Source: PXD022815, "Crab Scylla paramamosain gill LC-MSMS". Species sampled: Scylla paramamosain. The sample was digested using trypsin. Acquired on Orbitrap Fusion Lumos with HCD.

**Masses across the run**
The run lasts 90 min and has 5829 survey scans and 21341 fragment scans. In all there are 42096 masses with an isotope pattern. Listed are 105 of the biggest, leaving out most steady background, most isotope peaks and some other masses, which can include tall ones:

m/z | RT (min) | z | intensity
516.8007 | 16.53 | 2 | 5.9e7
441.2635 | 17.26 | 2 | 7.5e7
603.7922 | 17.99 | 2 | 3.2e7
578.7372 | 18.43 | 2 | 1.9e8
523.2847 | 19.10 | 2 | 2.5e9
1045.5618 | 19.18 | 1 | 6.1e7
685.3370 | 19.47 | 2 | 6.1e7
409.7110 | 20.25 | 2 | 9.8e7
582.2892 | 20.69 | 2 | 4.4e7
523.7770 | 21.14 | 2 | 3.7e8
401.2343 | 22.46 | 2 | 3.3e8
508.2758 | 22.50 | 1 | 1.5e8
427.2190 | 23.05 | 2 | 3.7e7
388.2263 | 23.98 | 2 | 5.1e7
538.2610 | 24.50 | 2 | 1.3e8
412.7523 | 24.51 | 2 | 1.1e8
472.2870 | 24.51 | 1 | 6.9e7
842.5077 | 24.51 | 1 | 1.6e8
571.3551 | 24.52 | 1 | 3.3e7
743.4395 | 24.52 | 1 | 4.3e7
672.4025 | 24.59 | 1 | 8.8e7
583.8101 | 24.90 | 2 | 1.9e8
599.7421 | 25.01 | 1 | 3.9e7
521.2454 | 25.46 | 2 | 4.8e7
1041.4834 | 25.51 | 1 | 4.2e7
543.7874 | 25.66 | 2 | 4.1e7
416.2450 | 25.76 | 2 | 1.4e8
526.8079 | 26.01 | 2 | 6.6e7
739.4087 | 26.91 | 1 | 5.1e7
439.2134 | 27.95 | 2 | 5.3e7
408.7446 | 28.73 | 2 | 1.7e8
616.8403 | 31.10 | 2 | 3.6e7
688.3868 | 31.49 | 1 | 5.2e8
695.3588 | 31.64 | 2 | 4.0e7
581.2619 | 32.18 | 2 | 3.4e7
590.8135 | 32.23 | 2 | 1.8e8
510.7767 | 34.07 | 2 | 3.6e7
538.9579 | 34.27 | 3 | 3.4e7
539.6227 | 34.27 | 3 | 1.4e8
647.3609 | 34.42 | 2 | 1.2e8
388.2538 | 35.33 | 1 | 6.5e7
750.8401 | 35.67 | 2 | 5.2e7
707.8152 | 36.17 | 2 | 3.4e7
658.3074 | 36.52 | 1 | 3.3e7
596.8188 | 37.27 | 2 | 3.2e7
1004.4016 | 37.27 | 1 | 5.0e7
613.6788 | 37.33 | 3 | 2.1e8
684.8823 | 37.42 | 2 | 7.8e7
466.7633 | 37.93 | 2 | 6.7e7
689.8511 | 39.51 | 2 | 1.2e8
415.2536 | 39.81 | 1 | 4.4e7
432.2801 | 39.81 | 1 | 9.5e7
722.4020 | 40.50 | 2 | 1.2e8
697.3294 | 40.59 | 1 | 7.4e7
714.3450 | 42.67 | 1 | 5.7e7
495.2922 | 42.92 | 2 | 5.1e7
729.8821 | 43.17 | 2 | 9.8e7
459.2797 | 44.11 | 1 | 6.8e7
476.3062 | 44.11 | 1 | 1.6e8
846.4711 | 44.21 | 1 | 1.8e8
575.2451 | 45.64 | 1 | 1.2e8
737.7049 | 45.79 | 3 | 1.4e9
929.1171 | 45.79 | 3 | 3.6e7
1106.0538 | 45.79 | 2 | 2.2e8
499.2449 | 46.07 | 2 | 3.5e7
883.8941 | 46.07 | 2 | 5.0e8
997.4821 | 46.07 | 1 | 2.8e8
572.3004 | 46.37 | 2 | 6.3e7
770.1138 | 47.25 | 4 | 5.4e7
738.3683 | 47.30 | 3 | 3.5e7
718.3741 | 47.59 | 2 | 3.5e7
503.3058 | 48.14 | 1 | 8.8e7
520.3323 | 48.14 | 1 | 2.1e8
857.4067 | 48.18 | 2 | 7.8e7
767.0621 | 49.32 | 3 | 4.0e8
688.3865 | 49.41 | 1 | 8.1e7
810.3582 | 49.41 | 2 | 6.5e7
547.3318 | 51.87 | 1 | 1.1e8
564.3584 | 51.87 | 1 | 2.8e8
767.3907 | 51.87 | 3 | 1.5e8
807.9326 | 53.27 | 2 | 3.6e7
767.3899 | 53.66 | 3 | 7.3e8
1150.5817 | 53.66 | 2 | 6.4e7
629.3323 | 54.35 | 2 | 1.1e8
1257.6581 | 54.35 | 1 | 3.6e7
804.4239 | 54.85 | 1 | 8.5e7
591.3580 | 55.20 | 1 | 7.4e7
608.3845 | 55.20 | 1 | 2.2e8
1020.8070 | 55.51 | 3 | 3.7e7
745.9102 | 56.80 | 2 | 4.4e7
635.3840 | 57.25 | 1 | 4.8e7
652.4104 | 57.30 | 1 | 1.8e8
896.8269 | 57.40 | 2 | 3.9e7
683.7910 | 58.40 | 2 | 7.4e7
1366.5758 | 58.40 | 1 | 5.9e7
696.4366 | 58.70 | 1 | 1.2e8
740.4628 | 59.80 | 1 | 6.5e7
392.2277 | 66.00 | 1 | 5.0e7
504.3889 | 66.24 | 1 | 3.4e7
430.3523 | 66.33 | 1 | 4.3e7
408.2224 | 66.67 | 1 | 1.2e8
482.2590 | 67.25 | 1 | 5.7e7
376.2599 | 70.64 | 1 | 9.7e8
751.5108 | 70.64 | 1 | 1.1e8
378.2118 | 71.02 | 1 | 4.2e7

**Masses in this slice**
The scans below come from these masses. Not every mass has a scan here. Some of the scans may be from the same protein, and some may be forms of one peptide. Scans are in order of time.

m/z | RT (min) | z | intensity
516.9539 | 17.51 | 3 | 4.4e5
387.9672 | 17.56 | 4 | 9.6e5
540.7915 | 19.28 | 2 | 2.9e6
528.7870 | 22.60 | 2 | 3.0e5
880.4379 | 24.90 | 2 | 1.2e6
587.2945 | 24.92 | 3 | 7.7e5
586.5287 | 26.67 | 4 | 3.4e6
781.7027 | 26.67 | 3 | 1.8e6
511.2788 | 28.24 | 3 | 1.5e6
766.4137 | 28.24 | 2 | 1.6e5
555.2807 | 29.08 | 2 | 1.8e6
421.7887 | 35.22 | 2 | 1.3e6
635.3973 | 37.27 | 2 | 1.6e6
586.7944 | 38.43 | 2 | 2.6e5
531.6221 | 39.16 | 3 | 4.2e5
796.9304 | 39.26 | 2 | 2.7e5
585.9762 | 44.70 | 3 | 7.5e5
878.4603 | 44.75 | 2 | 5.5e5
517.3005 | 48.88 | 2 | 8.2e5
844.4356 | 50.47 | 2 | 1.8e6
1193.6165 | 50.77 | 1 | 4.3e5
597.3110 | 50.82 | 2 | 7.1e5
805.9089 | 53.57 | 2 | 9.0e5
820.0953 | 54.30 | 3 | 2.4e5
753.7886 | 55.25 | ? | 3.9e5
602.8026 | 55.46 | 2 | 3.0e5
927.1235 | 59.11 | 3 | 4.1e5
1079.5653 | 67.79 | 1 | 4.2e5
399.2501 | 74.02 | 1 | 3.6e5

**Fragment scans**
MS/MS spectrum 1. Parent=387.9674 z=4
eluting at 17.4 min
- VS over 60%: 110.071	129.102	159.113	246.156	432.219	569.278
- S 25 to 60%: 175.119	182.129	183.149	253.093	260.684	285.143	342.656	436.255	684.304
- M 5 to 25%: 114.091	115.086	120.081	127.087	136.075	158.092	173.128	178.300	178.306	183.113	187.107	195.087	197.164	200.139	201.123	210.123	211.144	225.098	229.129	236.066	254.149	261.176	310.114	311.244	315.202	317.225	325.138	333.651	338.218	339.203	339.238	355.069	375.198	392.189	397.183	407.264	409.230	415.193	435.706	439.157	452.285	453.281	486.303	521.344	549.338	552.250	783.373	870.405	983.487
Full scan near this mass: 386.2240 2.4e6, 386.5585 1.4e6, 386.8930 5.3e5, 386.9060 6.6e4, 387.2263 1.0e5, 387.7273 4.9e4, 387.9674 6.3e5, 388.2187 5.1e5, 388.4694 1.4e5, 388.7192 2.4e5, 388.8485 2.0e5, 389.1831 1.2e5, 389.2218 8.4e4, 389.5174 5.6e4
Proposed peptide: QVKPILSVDHGEAR
Confidence in the match: almost certain, 99%
From: NADH dehydrogenase [ubiquinone] 1 alpha subcomplex subunit 6 (O3P69_018448, A0AAW0T112)
Labelled peaks: [(110.07, "imm. H"), (158.09, "y1-NH3+"), (159.11, "int SV-CO"), (173.13, "int LS-CO"), (175.12, "y1+"), (183.11, "int LS-H2O"), (183.15, "int PI-CO"), (187.11, "int SV"), (195.09, "int HG"), (200.14, "a2+"), (201.12, "int LS"), (210.12, "b2-H2O+"), (211.14, "int PI"), (225.10, "int DH-CO"), (229.13, "y2-NH3+"), (246.16, "y2+"), (253.09, "int DH"), (285.14, "y5++"), (310.11, "int DHG"), (333.65, "y6-H2O++"), (338.22, "b3-H2O+"), (339.20, "b3-NH3+"), (339.24, "int KPI"), (342.66, "y6++"), (375.20, "y3+"), (392.19, "y7++"), (415.19, "y4-NH3+"), (432.22, "y4+"), (435.71, "y8++"), (436.26, "b4-NH3+"), (439.16, "int DHGE"), (453.28, "b4+"), (549.34, "b5-NH3+"), (552.25, "y5-NH3+"), (569.28, "y5+"), (684.30, "y6+"), (783.37, "y7+"), (870.41, "y8+"), (983.49, "y9+")]

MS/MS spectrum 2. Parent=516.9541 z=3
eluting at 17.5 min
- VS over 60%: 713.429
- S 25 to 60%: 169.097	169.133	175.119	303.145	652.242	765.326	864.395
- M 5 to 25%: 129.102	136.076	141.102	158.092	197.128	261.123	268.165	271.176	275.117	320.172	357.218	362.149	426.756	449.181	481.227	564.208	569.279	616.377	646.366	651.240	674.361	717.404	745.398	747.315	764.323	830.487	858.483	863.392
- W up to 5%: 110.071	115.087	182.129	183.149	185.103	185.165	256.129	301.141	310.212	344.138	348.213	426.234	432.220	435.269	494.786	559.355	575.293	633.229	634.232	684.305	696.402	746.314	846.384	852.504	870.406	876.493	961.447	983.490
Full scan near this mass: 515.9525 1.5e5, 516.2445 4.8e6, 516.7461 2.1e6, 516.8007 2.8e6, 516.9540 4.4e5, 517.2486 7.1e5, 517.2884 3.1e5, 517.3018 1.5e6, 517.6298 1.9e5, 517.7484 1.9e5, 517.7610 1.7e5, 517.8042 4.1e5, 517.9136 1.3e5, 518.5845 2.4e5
The same neutral mass as scan 1, in a different charge state and at about the same time. Recurring here: that scan's y1+, y4+, y5+, y6+, y8+ and y9+.
Proposed peptide: QVKPILSVDHGEAR
Confidence in the match: highly likely, 90%
From: NADH dehydrogenase [ubiquinone] 1 alpha subcomplex subunit 6 (O3P69_018448, A0AAW0T112)
Labelled peaks: [(110.07, "imm. H"), (158.09, "y1-NH3+"), (175.12, "y1+"), (432.22, "y4+"), (435.27, "b4-H2O+"), (569.28, "y5+"), (684.31, "y6+"), (870.41, "y8+"), (983.49, "y9+")]

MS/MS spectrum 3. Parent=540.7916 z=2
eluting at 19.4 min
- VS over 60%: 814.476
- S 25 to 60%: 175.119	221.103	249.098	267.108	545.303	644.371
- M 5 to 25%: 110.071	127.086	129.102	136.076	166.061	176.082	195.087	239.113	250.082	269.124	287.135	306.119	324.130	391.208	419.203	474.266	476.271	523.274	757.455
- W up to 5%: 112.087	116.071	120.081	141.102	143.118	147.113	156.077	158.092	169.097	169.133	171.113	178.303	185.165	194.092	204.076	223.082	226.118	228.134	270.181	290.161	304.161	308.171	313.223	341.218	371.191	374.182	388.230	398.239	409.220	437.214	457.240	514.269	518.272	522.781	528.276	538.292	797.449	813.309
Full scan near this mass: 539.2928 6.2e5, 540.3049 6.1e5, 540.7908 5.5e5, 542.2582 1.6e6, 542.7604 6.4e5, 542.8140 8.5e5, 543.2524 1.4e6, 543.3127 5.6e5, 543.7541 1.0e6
Proposed peptide: EHGLVAGIER
Confidence in the match: almost certain, 99%
From: Large ribosomal subunit protein eL27 (O3P69_004447, A0AAW0UHJ3)
Labelled peaks: [(110.07, "imm. H"), (112.09, "imm. R-NH3"), (143.12, "int GL-CO"), (158.09, "y1-NH3+"), (171.11, "int GL"), (175.12, "y1+"), (195.09, "int HG"), (228.13, "int VAG"), (239.11, "a2+"), (249.10, "b2-H2O+"), (267.11, "b2+"), (270.18, "int GLV"), (287.14, "y2-NH3+"), (304.16, "y2+"), (306.12, "b3-H2O+"), (308.17, "int HGL"), (324.13, "b3+"), (341.22, "int GLVA"), (371.19, "int AGIE"), (409.22, "a4+"), (419.20, "b4-H2O+"), (437.21, "b4+"), (457.24, "y4-NH3+"), (474.27, "y4+"), (476.27, "y9++"), (518.27, "b5-H2O+"), (528.28, "y5-NH3+"), (545.30, "y5+"), (644.37, "y6+"), (757.46, "y7+"), (797.45, "y8-NH3+"), (814.48, "y8+")]

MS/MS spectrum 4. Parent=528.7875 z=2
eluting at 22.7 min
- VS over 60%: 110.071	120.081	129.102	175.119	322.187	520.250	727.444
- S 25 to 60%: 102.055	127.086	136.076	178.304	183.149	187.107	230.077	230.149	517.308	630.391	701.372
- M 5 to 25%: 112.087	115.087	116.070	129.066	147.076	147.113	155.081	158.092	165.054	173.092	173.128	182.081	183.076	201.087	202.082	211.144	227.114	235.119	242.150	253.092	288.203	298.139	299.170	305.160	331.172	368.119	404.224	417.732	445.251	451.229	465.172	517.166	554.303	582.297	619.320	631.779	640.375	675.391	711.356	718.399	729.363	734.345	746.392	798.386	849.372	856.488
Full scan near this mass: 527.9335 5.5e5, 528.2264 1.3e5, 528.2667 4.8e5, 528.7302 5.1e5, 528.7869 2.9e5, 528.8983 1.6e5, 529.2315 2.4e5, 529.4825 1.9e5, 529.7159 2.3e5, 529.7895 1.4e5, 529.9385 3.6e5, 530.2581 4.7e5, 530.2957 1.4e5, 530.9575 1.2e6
Proposed peptide: EAEPILQTR
Confidence in the match: almost certain, 99%
From: Globin domain-containing protein (O3P69_006682, A0AAW0U537)
Labelled peaks: [(102.06, "a1+"), (112.09, "imm. R-NH3"), (158.09, "y1-NH3+"), (173.09, "a2+"), (175.12, "y1+"), (183.08, "b2-H2O+"), (201.09, "b2+"), (298.14, "int AEP"), (404.22, "y3+"), (517.31, "y4+"), (630.39, "y5+"), (727.44, "y6+"), (856.49, "y7+")]

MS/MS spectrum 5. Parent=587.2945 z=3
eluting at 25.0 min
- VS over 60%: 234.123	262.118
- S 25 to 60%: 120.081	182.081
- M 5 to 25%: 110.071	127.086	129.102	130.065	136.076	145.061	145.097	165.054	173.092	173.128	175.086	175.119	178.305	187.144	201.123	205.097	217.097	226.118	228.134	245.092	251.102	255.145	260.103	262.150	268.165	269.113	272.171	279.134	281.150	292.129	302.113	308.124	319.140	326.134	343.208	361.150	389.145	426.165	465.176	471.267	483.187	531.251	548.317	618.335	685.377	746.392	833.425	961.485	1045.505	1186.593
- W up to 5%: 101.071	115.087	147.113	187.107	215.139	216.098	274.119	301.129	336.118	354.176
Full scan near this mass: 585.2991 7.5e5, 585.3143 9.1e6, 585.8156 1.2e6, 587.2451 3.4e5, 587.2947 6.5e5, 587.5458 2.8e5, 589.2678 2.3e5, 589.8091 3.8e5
Proposed peptide: ATISSNPQQSQFQAPR
Confidence in the match: almost certain, 99%
From: Uncharacterized protein (O3P69_016774, A0AAW0SZG3)
Labelled peaks: [(101.07, "imm. Q"), (120.08, "imm. F"), (145.10, "a2+"), (173.09, "b2+"), (175.12, "y1+"), (255.15, "y2-NH3+"), (268.17, "b3-H2O+"), (272.17, "y2+"), (343.21, "y3+"), (471.27, "y4+"), (618.34, "y5+"), (746.39, "y6+"), (833.43, "y7+"), (961.49, "y8+"), (1186.59, "y10+")]

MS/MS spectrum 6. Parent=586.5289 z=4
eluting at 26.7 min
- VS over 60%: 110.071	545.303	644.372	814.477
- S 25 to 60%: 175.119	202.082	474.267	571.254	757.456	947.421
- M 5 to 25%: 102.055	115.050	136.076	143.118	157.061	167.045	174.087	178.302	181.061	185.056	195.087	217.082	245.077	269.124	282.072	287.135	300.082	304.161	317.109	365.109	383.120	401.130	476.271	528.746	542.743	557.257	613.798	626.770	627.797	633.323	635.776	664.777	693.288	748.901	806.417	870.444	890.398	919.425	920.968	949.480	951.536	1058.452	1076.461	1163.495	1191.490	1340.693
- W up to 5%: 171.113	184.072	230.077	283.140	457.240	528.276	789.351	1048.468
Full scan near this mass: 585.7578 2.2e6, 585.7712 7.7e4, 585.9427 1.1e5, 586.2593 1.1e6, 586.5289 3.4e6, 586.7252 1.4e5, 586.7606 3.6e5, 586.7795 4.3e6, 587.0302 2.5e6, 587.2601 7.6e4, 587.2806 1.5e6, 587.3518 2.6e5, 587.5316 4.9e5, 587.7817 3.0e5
Relative to scan 3, the neutral mass is about 1262.52 Da heavier. Recurring here: scan 3's y1+, y2+, y4+, y5+, y6+, y7+, y8+ and y9++.
Proposed peptide: SNDEGTQDRPYEHGLVAGIER
Confidence in the match: almost certain, 99%
From: Large ribosomal subunit protein eL27 (O3P69_004447, A0AAW0UHJ3)
Labelled peaks: [(102.06, "imm. E"), (110.07, "imm. H"), (136.08, "imm. Y"), (143.12, "int GL-CO"), (171.11, "int GL"), (174.09, "a2+"), (175.12, "y1+"), (184.07, "b2-H2O+"), (185.06, "b2-NH3+"), (195.09, "int HG"), (202.08, "b2+"), (217.08, "int DE-CO"), (230.08, "int ND"), (245.08, "int DE"), (287.14, "y2-NH3+"), (300.08, "b3-NH3+"), (304.16, "y2+"), (317.11, "b3+"), (457.24, "y4-NH3+"), (474.27, "y4+"), (476.27, "y9++"), (528.28, "y5-NH3+"), (545.30, "y5+"), (633.32, "y17+++"), (644.37, "y6+"), (748.90, "y13++"), (757.46, "y7+"), (806.42, "y14++"), (814.48, "y8+"), (870.44, "y15++"), (920.97, "y16++"), (949.48, "y17++"), (951.54, "y9+"), (1340.69, "y12+")]

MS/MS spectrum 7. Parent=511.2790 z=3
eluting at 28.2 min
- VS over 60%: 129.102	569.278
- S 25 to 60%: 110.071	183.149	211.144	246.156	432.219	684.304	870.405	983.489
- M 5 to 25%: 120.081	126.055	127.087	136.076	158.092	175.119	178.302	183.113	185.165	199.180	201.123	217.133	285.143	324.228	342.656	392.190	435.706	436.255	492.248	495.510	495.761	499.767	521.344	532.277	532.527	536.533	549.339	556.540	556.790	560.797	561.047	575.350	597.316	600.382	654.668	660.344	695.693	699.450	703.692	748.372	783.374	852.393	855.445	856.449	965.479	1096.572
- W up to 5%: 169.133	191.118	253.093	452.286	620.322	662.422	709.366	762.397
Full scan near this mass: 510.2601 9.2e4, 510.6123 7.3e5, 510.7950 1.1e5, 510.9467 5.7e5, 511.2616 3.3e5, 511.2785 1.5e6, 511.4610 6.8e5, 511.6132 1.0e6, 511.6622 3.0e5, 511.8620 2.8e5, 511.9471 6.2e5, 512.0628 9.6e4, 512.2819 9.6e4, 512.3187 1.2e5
Against scan 2, this peptide measures about 17.03 Da lighter. Recurring here: scan 2's y1+, y4+, y5+, y6+, y8+ and y9+.
Proposed peptide: (pyro)-QVKPILSVDHGEAR
Confidence in the match: almost certain, 99%
From: NADH dehydrogenase [ubiquinone] 1 alpha subcomplex subunit 6 (O3P69_018448, A0AAW0T112)
Labelled peaks: [(110.07, "imm. H"), (158.09, "y1-NH3+"), (175.12, "y1+"), (183.11, "a2+"), (183.15, "int PI-CO"), (201.12, "int LS"), (211.14, "int PI"), (246.16, "y2+"), (253.09, "int DH"), (285.14, "y5++"), (324.23, "int PIL"), (342.66, "y6++"), (392.19, "y7++"), (432.22, "y4+"), (435.71, "y8++"), (436.26, "b4+"), (492.25, "y9++"), (521.34, "a5+"), (549.34, "b5+"), (569.28, "y5+"), (597.32, "y11++"), (662.42, "b6+"), (684.30, "y6+"), (783.37, "y7+"), (852.39, "y8-H2O+"), (870.41, "y8+"), (965.48, "y9-H2O+"), (983.49, "y9+"), (1096.57, "y10+")]

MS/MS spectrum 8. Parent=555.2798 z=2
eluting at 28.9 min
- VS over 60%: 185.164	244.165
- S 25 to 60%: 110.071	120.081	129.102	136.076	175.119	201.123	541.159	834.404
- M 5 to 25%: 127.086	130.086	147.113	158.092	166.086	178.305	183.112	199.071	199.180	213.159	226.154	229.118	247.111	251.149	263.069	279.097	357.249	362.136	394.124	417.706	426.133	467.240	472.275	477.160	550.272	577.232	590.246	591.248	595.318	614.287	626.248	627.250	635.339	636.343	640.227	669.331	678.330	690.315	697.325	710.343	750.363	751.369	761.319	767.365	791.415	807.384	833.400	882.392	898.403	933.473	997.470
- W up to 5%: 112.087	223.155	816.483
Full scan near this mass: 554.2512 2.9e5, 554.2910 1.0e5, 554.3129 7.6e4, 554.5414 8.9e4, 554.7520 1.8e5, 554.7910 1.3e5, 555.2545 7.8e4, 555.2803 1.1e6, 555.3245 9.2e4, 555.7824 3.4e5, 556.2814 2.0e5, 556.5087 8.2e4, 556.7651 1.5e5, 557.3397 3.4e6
Proposed peptide: IVM(ox)DYDLPK
Confidence in the match: almost certain, 99%
From: NADH dehydrogenase [ubiquinone] 1 alpha subcomplex subunit 6 (O3P69_018448, A0AAW0T112)
Labelled peaks: [(129.10, "y1-H2O+"), (130.09, "y1-NH3+"), (136.08, "imm. Y"), (147.11, "y1+"), (185.16, "a2+"), (213.16, "b2+"), (226.15, "y2-H2O+"), (244.17, "y2+"), (357.25, "y3+"), (362.14, "int VM(ox)D"), (394.12, "int DYD"), (426.13, "int M(ox)DY"), (472.28, "y4+"), (541.16, "int M(ox)DYD"), (635.34, "y5+"), (750.36, "y6+"), (833.40, "y7-CH4SO+")]

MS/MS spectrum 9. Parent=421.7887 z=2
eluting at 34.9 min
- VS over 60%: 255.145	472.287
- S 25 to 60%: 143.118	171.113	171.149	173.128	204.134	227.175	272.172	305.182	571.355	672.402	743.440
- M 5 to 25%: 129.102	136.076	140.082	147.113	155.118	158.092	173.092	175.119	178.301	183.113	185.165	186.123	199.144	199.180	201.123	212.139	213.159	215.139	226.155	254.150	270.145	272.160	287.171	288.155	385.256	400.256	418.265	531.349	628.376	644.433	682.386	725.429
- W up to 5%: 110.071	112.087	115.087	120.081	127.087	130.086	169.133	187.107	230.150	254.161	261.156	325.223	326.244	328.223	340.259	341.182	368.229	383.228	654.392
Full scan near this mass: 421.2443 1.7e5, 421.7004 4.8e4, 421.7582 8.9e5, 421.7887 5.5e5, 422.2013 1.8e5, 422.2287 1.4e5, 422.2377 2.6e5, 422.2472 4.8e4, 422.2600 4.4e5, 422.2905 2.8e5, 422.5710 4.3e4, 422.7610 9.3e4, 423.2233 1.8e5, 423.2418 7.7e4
Proposed peptide: VVILLTGK
Confidence in the match: almost certain, 99%
From: Large ribosomal subunit protein eL27 (O3P69_004447, A0AAW0UHJ3)
Labelled peaks: [(129.10, "y1-H2O+"), (130.09, "y1-NH3+"), (147.11, "y1+"), (171.15, "a2+"), (186.12, "y2-H2O+"), (187.11, "y2-NH3+"), (199.14, "b2+"), (201.12, "y4-NH3++"), (204.13, "y2+"), (254.15, "int LTG-H2O"), (272.16, "int LTG"), (287.17, "y3-H2O+"), (288.16, "y3-NH3+"), (305.18, "y3+"), (326.24, "int VIL"), (328.22, "int LLT"), (340.26, "int ILL"), (400.26, "y4-H2O+"), (418.27, "y4+"), (531.35, "y5+"), (644.43, "y6+")]

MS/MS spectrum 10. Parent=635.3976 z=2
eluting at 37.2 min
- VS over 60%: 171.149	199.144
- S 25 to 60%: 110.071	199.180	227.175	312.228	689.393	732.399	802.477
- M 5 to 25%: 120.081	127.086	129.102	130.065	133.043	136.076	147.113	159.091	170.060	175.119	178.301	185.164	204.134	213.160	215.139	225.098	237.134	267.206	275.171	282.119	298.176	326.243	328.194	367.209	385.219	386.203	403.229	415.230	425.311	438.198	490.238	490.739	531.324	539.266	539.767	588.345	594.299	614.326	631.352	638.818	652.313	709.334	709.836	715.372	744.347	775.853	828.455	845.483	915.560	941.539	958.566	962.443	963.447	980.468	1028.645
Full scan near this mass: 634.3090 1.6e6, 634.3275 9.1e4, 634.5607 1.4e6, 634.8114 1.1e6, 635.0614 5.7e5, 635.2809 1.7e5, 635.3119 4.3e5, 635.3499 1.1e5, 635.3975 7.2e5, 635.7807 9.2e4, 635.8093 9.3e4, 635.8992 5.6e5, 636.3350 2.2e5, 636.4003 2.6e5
Relative to scan 9, the neutral mass is about 427.22 Da heavier. Shared peaks include that scan's b2+, y1+ and y2+. Moved by the same mass: that scan's y3+ to 732.40 (y7+ here), y4+ to 845.48 (y8+ here), y5+ to 958.57 (y9+ here).
Proposed peptide: VVILLTGK(carb)QAGK
Confidence in the match: highly likely, 85%
Other contenders: other, less likely, 15%
From: Large ribosomal subunit protein eL27 (O3P69_004447, A0AAW0UHJ3)
Labelled peaks: [(129.10, "y1-H2O+"), (147.11, "y1+"), (171.15, "a2+"), (199.14, "b2+"), (204.13, "y2+"), (275.17, "y3+"), (312.23, "b3+"), (326.24, "int VIL"), (385.22, "y4-H2O+"), (386.20, "y4-NH3+"), (403.23, "y4+"), (425.31, "b4+"), (614.33, "y6-NH3+"), (631.35, "y6+"), (715.37, "y7-NH3+"), (732.40, "y7+"), (828.46, "y8-NH3+"), (845.48, "y8+"), (941.54, "y9-NH3+"), (958.57, "y9+")]

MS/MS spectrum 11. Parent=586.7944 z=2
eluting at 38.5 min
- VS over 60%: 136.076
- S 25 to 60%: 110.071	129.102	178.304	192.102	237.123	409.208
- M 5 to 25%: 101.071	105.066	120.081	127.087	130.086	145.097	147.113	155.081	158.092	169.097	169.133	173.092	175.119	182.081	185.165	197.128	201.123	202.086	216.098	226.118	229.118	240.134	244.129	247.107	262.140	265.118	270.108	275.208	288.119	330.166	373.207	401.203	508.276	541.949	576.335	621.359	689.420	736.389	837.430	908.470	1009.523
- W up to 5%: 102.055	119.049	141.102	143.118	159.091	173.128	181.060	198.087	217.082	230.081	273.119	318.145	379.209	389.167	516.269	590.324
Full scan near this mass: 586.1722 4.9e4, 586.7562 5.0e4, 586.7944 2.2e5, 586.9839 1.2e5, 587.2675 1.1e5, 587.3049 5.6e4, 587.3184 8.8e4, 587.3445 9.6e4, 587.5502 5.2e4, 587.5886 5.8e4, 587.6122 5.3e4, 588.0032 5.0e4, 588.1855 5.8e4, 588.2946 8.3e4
Proposed peptide: YTATDIVFDK
Confidence in the match: almost certain, 99%
From: Large ribosomal subunit protein eL27 (O3P69_004447, A0AAW0UHJ3)
Labelled peaks: [(120.08, "imm. F"), (129.10, "y1-H2O+"), (130.09, "y1-NH3+"), (136.08, "imm. Y"), (145.10, "int TA-CO"), (147.11, "y1+"), (155.08, "int TA-H2O"), (173.09, "int TA"), (201.12, "int DI-CO"), (217.08, "int TD"), (229.12, "int DI"), (237.12, "a2+"), (244.13, "y2-H2O+"), (247.11, "b2-H2O+"), (262.14, "y2+"), (265.12, "b2+"), (270.11, "int ATD-H2O"), (288.12, "int ATD"), (318.15, "b3-H2O+"), (330.17, "int TDI"), (389.17, "int TATD"), (401.20, "int ATDI"), (409.21, "y3+"), (508.28, "y4+"), (621.36, "y5+"), (736.39, "y6+"), (837.43, "y7+"), (908.47, "y8+"), (1009.52, "y9+")]

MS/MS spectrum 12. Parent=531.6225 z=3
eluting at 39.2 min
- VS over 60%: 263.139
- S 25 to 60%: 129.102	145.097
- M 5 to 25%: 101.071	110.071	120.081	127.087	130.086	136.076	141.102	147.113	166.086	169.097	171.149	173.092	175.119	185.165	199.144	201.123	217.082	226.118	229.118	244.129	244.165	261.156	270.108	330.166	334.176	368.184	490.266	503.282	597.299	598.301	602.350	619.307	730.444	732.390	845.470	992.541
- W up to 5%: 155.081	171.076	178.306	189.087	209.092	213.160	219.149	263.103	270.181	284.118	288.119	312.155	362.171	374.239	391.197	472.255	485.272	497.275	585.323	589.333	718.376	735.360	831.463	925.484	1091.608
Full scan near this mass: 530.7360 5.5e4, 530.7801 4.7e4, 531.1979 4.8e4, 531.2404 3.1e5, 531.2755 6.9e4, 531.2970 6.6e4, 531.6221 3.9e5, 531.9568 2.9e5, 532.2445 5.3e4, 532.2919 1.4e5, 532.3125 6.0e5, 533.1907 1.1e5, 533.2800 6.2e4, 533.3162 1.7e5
Proposed peptide: TATDIVFDKVEINK
Confidence in the match: almost certain, 98%
From: Large ribosomal subunit protein eL27 (O3P69_004447, A0AAW0UHJ3)
Labelled peaks: [(120.08, "imm. F"), (129.10, "y1-H2O+"), (130.09, "y1-NH3+"), (145.10, "a2+"), (147.11, "y1+"), (155.08, "b2-H2O+"), (173.09, "b2+"), (244.13, "y2-NH3+"), (261.16, "y2+"), (270.11, "int ATD-H2O"), (288.12, "int ATD"), (312.16, "int TDI-H2O"), (330.17, "int TDI"), (362.17, "int VFD"), (374.24, "y3+"), (391.20, "int FDK"), (485.27, "y4-H2O+"), (490.27, "int VFDK"), (503.28, "y4+"), (585.32, "y5-NH3+"), (602.35, "y5+"), (730.44, "y6+"), (845.47, "y7+"), (992.54, "y8+"), (1091.61, "y9+")]

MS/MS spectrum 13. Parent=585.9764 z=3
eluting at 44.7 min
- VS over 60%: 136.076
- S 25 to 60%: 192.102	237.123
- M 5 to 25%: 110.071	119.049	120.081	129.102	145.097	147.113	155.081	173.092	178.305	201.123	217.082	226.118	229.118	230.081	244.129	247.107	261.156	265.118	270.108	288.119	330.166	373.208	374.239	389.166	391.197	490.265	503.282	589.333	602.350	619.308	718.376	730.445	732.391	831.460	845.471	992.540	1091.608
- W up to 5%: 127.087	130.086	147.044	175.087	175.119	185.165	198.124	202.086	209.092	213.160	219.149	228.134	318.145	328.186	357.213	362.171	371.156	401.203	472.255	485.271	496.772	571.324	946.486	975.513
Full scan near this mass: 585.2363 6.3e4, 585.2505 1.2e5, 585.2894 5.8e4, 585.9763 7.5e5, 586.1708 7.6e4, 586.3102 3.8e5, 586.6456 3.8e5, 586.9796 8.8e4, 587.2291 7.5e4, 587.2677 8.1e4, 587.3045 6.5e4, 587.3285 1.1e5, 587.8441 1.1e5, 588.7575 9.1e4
Relative to scan 12, the neutral mass is about 163.06 Da heavier. Shared peaks include scan 12's y2+, y3+, y4+, y5+, y6+, y7+, y8+ and y9+.
Proposed peptide: YTATDIVFDKVEINK
Confidence in the match: almost certain, 99%
From: Large ribosomal subunit protein eL27 (O3P69_004447, A0AAW0UHJ3)
Labelled peaks: [(120.08, "imm. F"), (129.10, "y1-H2O+"), (130.09, "y1-NH3+"), (136.08, "imm. Y"), (145.10, "int TA-CO"), (147.11, "y1+"), (155.08, "int TA-H2O"), (173.09, "int TA"), (185.17, "int IV-CO"), (201.12, "int DI-CO"), (213.16, "int IV"), (217.08, "int TD"), (228.13, "int IN"), (229.12, "int DI"), (237.12, "a2+"), (244.13, "y2-NH3+"), (247.11, "b2-H2O+"), (261.16, "y2+"), (265.12, "b2+"), (270.11, "int ATD-H2O"), (288.12, "int ATD"), (318.15, "b3-H2O+"), (328.19, "int DIV"), (330.17, "int TDI"), (357.21, "y3-NH3+"), (362.17, "int VFD"), (374.24, "y3+"), (389.17, "int TATD"), (391.20, "int FDK"), (401.20, "int ATDI"), (485.27, "y4-H2O+"), (490.27, "int VFDK"), (496.77, "y8++"), (503.28, "y4+"), (602.35, "y5+"), (730.45, "y6+"), (845.47, "y7+"), (975.51, "y8-NH3+"), (992.54, "y8+"), (1091.61, "y9+")]

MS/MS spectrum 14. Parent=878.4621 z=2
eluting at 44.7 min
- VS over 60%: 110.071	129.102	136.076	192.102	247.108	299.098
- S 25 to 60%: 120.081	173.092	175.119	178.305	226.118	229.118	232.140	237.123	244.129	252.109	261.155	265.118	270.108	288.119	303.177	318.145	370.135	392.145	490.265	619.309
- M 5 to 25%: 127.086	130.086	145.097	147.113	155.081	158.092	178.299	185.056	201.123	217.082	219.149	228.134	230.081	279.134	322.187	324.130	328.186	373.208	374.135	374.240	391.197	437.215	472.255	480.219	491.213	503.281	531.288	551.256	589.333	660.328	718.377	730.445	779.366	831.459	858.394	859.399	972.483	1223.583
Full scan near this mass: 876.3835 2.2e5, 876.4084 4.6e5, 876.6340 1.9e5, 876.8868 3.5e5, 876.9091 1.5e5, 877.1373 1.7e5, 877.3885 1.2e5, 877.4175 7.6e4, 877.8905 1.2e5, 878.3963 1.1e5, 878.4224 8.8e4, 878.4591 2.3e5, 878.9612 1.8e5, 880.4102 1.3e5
The same neutral mass as scan 13, at another charge and at about the same time. The peaks in common include scan 13's b2+, y1+, y2+, y3+, y4+ and y6+.
Proposed peptide: YTATDIVFDKVEINK
Confidence in the match: highly likely, 90%
From: Large ribosomal subunit protein eL27 (O3P69_004447, A0AAW0UHJ3)
Labelled peaks: [(120.08, "imm. F"), (129.10, "y1-H2O+"), (130.09, "y1-NH3+"), (136.08, "imm. Y"), (147.11, "y1+"), (237.12, "a2+"), (244.13, "y2-NH3+"), (247.11, "b2-H2O+"), (261.16, "y2+"), (265.12, "b2+"), (270.11, "int ATD-H2O"), (288.12, "int ATD"), (318.15, "b3-H2O+"), (328.19, "int DIV"), (374.24, "y3+"), (391.20, "int FDK"), (490.27, "int VFDK"), (503.28, "y4+"), (730.45, "y6+")]

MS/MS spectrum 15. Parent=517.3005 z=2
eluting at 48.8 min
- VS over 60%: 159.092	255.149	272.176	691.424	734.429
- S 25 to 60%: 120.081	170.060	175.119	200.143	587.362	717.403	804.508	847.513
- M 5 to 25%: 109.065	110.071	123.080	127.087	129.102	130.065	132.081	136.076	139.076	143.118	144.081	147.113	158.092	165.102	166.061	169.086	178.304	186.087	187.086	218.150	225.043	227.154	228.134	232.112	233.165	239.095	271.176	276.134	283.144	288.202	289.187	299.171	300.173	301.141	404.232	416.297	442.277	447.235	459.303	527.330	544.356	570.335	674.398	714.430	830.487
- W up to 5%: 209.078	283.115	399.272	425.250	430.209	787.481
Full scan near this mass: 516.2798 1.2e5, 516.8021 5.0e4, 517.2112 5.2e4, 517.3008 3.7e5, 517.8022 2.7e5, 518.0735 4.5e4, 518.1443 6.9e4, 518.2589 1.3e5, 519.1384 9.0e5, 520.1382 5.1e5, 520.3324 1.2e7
Proposed peptide: WLFQK(carb)LR
Confidence in the match: highly likely, 90%
From: Large ribosomal subunit protein eL27 (O3P69_004447, A0AAW0UHJ3)
Labelled peaks: [(120.08, "imm. F"), (158.09, "y1-NH3+"), (159.09, "imm. W"), (175.12, "y1+"), (271.18, "y2-NH3+"), (272.18, "a2+"), (276.13, "int FQ"), (288.20, "y2+"), (300.17, "b2+"), (442.28, "y3-NH3+"), (447.24, "b3+"), (459.30, "y3+"), (570.34, "y4-NH3+"), (587.36, "y4+"), (717.40, "y5-NH3+"), (734.43, "y5+"), (830.49, "y6-NH3+"), (847.51, "y6+")]

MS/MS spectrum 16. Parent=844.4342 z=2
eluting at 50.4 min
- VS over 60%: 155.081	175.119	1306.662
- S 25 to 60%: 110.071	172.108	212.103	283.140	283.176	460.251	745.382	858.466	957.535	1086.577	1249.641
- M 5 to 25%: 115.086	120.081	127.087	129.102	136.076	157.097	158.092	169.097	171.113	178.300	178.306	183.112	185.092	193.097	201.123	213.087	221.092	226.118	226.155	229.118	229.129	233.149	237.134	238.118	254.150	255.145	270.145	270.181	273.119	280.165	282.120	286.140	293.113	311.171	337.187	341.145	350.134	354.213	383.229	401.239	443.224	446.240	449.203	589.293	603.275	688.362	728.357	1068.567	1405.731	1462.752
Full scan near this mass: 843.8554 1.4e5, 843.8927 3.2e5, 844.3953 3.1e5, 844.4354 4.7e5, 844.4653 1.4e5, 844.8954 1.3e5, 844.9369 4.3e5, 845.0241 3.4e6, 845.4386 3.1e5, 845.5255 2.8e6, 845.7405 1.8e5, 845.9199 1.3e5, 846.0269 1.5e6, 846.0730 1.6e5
Proposed peptide: AGPGVGYEVIGVEGLDR
Confidence in the match: almost certain, 99%
From: Uncharacterized protein (O3P69_016774, A0AAW0SZG3)
Labelled peaks: [(127.09, "int GP-CO"), (129.10, "int GV-CO"), (136.08, "imm. Y"), (155.08, "int GP"), (157.10, "int GV"), (158.09, "y1-NH3+"), (171.11, "int IG"), (175.12, "y1+"), (193.10, "int GY-CO"), (201.12, "int EV-CO"), (212.10, "int GPG"), (221.09, "int GY"), (226.12, "b3+"), (229.12, "int EV"), (254.15, "int PGV"), (255.15, "a4+"), (270.18, "int VIG"), (273.12, "y2-NH3+"), (283.14, "b4+"), (286.14, "int GVE"), (293.11, "int YE"), (311.17, "int GPGV"), (350.13, "int GYE"), (443.22, "y4-NH3+"), (449.20, "int VGYE"), (460.25, "y4+"), (589.29, "y5+"), (603.28, "int PGVGYE"), (688.36, "y6+"), (728.36, "y7-NH3+"), (745.38, "y7+"), (858.47, "y8+"), (957.54, "y9+"), (1068.57, "y10-H2O+"), (1086.58, "y10+"), (1249.64, "y11+"), (1306.66, "y12+"), (1405.73, "y13+"), (1462.75, "y14+")]

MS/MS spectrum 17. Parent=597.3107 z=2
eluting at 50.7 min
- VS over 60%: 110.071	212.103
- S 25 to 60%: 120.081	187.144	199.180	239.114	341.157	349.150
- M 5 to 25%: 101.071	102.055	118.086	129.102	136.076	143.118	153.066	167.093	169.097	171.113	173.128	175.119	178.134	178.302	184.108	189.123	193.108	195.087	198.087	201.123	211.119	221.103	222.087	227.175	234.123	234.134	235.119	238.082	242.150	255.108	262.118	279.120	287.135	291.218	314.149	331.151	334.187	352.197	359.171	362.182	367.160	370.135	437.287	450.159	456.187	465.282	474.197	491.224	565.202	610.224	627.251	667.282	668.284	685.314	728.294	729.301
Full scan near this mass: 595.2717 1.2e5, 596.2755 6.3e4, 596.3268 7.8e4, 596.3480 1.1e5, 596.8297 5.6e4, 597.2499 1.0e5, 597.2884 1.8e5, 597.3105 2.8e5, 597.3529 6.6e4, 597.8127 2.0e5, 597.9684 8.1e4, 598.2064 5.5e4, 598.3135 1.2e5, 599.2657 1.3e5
Proposed peptide: TGQGFVSSLQAV
Confidence in the match: highly likely, 90%
From: Uncharacterized protein (O3P69_016774, A0AAW0SZG3)
Labelled peaks: [(101.07, "imm. Q"), (118.09, "y1+"), (120.08, "imm. F"), (171.11, "y2-H2O+"), (189.12, "y2+"), (287.14, "b3+"), (474.20, "b5-NH3+"), (491.22, "b5+")]

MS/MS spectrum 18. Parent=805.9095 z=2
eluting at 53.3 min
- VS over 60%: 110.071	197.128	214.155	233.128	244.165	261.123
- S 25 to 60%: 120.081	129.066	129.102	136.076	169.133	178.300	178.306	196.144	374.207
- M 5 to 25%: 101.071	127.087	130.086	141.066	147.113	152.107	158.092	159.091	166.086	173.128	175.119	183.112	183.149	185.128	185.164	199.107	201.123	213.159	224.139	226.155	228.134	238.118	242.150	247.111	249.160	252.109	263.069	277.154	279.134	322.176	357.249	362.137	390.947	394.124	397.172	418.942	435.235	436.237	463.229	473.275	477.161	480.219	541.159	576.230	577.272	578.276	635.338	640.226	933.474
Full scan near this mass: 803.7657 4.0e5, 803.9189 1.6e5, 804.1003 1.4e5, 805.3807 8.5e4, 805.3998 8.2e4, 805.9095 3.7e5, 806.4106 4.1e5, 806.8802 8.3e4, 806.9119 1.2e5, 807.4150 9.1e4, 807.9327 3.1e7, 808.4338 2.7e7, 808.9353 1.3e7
Relative to scan 8, this peptide measures about 501.26 Da heavier. The peaks in common include that scan's y1+, y2+, y3+ and y5+.
Proposed peptide: QLPYIVM(ox)DYDLPK
Confidence in the match: more likely than not, 75%
Other contenders: other, less likely, 25%
From: NADH dehydrogenase [ubiquinone] 1 alpha subcomplex subunit 6 (O3P69_018448, A0AAW0T112), if the peptide is right
Labelled peaks: [(101.07, "a1+"), (129.10, "y1-H2O+"), (130.09, "y1-NH3+"), (136.08, "imm. Y"), (147.11, "y1+"), (214.16, "a2+"), (224.14, "b2-H2O+"), (226.16, "y2-H2O+"), (242.15, "b2+"), (244.17, "y2+"), (322.18, "b3-NH3+"), (357.25, "y3+"), (362.14, "int VM(ox)D"), (374.21, "int LPY"), (394.12, "int DYD"), (473.28, "int PYIV"), (541.16, "int M(ox)DYD"), (635.34, "y5+")]

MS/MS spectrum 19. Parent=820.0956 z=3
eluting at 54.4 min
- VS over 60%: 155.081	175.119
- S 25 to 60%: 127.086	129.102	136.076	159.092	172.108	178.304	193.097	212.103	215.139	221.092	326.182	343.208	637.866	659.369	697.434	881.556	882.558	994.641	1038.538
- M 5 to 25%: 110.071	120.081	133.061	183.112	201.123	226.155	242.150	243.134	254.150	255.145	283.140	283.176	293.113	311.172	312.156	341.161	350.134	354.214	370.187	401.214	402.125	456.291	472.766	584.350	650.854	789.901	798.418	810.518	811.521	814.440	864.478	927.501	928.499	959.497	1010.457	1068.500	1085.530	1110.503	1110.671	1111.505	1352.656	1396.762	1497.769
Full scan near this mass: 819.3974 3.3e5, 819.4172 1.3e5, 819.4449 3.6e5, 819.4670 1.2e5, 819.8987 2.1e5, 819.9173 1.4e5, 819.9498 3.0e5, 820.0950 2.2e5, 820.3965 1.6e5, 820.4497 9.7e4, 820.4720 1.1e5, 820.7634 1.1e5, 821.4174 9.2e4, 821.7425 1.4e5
Proposed peptide: AGPGVGYEVIGVEGLDRESLGNLR with an M+1 precursor
Confidence in the match: highly likely, 90%
From: Uncharacterized protein (O3P69_016774, A0AAW0SZG3)
Labelled peaks: [(136.08, "imm. Y"), (175.12, "y1+"), (255.15, "a4+"), (283.14, "b4+"), (472.77, "y8++"), (814.44, "y15++"), (927.50, "y8-NH3+"), (928.50, "y17++"), (1038.54, "y19++"), (1497.77, "y14-NH3+")]

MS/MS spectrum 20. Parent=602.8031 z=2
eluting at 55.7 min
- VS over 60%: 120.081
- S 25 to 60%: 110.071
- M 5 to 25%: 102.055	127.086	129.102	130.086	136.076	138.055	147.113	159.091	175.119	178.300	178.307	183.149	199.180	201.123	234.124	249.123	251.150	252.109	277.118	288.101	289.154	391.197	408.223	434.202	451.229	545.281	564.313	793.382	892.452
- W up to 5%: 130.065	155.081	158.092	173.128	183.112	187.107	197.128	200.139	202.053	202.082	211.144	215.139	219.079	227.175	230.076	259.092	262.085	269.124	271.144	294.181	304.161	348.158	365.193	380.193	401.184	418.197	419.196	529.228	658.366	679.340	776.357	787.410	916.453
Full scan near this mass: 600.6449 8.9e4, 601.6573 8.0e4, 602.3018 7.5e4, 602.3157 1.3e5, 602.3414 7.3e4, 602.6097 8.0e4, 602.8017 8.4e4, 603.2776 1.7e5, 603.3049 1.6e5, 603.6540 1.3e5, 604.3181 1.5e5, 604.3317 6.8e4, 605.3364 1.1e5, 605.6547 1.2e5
Proposed peptide: (fo)-IFEELHNFK
Confidence in the match: highly likely, 85%
Other contenders: other, less likely, 15%
From: Tyrosinase copper-binding domain-containing protein (O3P69_015327, A0AAW0T6A2)
Labelled peaks: [(102.06, "imm. E"), (110.07, "imm. H"), (120.08, "imm. F"), (129.10, "y1-H2O+"), (130.09, "y1-NH3+"), (147.11, "y1+"), (271.14, "b2-H2O+"), (289.15, "b2+"), (294.18, "y2+"), (365.19, "int LHN"), (380.19, "int ELH"), (391.20, "y3-NH3+"), (408.22, "y3+"), (418.20, "b3+"), (529.23, "b4-H2O+"), (545.28, "y4+"), (658.37, "y5+"), (787.41, "y6+"), (916.45, "y7+")]

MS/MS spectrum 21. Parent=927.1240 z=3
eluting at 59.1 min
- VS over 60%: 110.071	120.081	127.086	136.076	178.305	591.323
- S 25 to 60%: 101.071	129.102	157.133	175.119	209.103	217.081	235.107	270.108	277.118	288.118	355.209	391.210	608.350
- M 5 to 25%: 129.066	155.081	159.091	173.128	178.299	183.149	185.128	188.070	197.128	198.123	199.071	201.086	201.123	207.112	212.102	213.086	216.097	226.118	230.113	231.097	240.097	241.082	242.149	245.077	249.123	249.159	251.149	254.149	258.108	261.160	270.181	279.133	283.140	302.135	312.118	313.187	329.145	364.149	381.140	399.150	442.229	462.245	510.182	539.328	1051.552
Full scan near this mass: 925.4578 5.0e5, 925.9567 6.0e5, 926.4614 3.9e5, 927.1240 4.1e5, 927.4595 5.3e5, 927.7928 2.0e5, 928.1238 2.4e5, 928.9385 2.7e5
Proposed peptide: unidentified

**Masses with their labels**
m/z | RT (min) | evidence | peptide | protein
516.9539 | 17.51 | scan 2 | QVKPILSVDHGEAR | NADH dehydrogenase [ubiquinone] 1 alpha subcomplex subunit 6 (A0AAW0T112)
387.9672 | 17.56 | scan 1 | QVKPILSVDHGEAR | NADH dehydrogenase [ubiquinone] 1 alpha subcomplex subunit 6 (A0AAW0T112)
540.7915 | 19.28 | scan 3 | EHGLVAGIER | Large ribosomal subunit protein eL27 (A0AAW0UHJ3)
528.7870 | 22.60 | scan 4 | EAEPILQTR | Globin domain-containing protein (A0AAW0U537)
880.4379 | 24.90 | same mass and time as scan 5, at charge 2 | ATISSNPQQSQFQAPR | Uncharacterized protein (A0AAW0SZG3)
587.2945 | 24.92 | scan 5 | ATISSNPQQSQFQAPR | Uncharacterized protein (A0AAW0SZG3)
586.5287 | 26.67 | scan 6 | SNDEGTQDRPYEHGLVAGIER | Large ribosomal subunit protein eL27 (A0AAW0UHJ3)
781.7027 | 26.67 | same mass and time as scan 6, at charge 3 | SNDEGTQDRPYEHGLVAGIER | Large ribosomal subunit protein eL27 (A0AAW0UHJ3)
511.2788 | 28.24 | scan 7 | (pyro)-QVKPILSVDHGEAR | NADH dehydrogenase [ubiquinone] 1 alpha subcomplex subunit 6 (A0AAW0T112)
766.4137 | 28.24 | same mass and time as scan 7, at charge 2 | (pyro)-QVKPILSVDHGEAR | NADH dehydrogenase [ubiquinone] 1 alpha subcomplex subunit 6 (A0AAW0T112)
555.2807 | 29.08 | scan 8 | IVM(ox)DYDLPK | NADH dehydrogenase [ubiquinone] 1 alpha subcomplex subunit 6 (A0AAW0T112)
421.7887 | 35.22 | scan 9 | VVILLTGK | Large ribosomal subunit protein eL27 (A0AAW0UHJ3)
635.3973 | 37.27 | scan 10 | VVILLTGK(carb)QAGK | Large ribosomal subunit protein eL27 (A0AAW0UHJ3)
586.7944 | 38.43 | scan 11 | YTATDIVFDK | Large ribosomal subunit protein eL27 (A0AAW0UHJ3)
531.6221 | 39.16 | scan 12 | TATDIVFDKVEINK | Large ribosomal subunit protein eL27 (A0AAW0UHJ3)
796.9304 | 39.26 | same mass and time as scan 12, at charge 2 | TATDIVFDKVEINK | Large ribosomal subunit protein eL27 (A0AAW0UHJ3)
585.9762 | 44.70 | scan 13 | YTATDIVFDKVEINK | Large ribosomal subunit protein eL27 (A0AAW0UHJ3)
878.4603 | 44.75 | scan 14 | YTATDIVFDKVEINK | Large ribosomal subunit protein eL27 (A0AAW0UHJ3)
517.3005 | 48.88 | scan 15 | WLFQK(carb)LR | Large ribosomal subunit protein eL27 (A0AAW0UHJ3)
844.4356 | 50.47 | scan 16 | AGPGVGYEVIGVEGLDR | Uncharacterized protein (A0AAW0SZG3)
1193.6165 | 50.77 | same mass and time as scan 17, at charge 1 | TGQGFVSSLQAV | Uncharacterized protein (A0AAW0SZG3)
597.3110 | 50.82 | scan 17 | TGQGFVSSLQAV | Uncharacterized protein (A0AAW0SZG3)
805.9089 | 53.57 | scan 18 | QLPYIVM(ox)DYDLPK (uncertain) | NADH dehydrogenase [ubiquinone] 1 alpha subcomplex subunit 6 (A0AAW0T112), if the peptide is right
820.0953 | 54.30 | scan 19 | AGPGVGYEVIGVEGLDRESLGNLR with an M+1 precursor | Uncharacterized protein (A0AAW0SZG3)
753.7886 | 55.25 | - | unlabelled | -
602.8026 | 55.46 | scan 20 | (fo)-IFEELHNFK | Tyrosinase copper-binding domain-containing protein (A0AAW0T6A2)
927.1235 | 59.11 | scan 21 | unlabelled | -
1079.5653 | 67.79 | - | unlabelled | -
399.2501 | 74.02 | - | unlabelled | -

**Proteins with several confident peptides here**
- Scans 1, 2, 7 and 8: 2 peptides of NADH dehydrogenase [ubiquinone] 1 alpha subcomplex subunit 6 (O3P69_018448, A0AAW0T112). These scans cover residues 12-25 and 42-50 of its 123 residues. Scan 18 may belong here too.
- Scans 3, 6, 9, 10, 11, 12, 13, 14 and 15: 8 peptides of Large ribosomal subunit protein eL27 (O3P69_004447, A0AAW0UHJ3). These scans cover residues 10-21, 28-48, 85-99 and 130-136 of its 137 residues.
- Scans 5, 16, 17 and 19: 4 peptides of Uncharacterized protein (O3P69_016774, A0AAW0SZG3). These scans cover residues 86-125 and 193-204 of its 204 residues.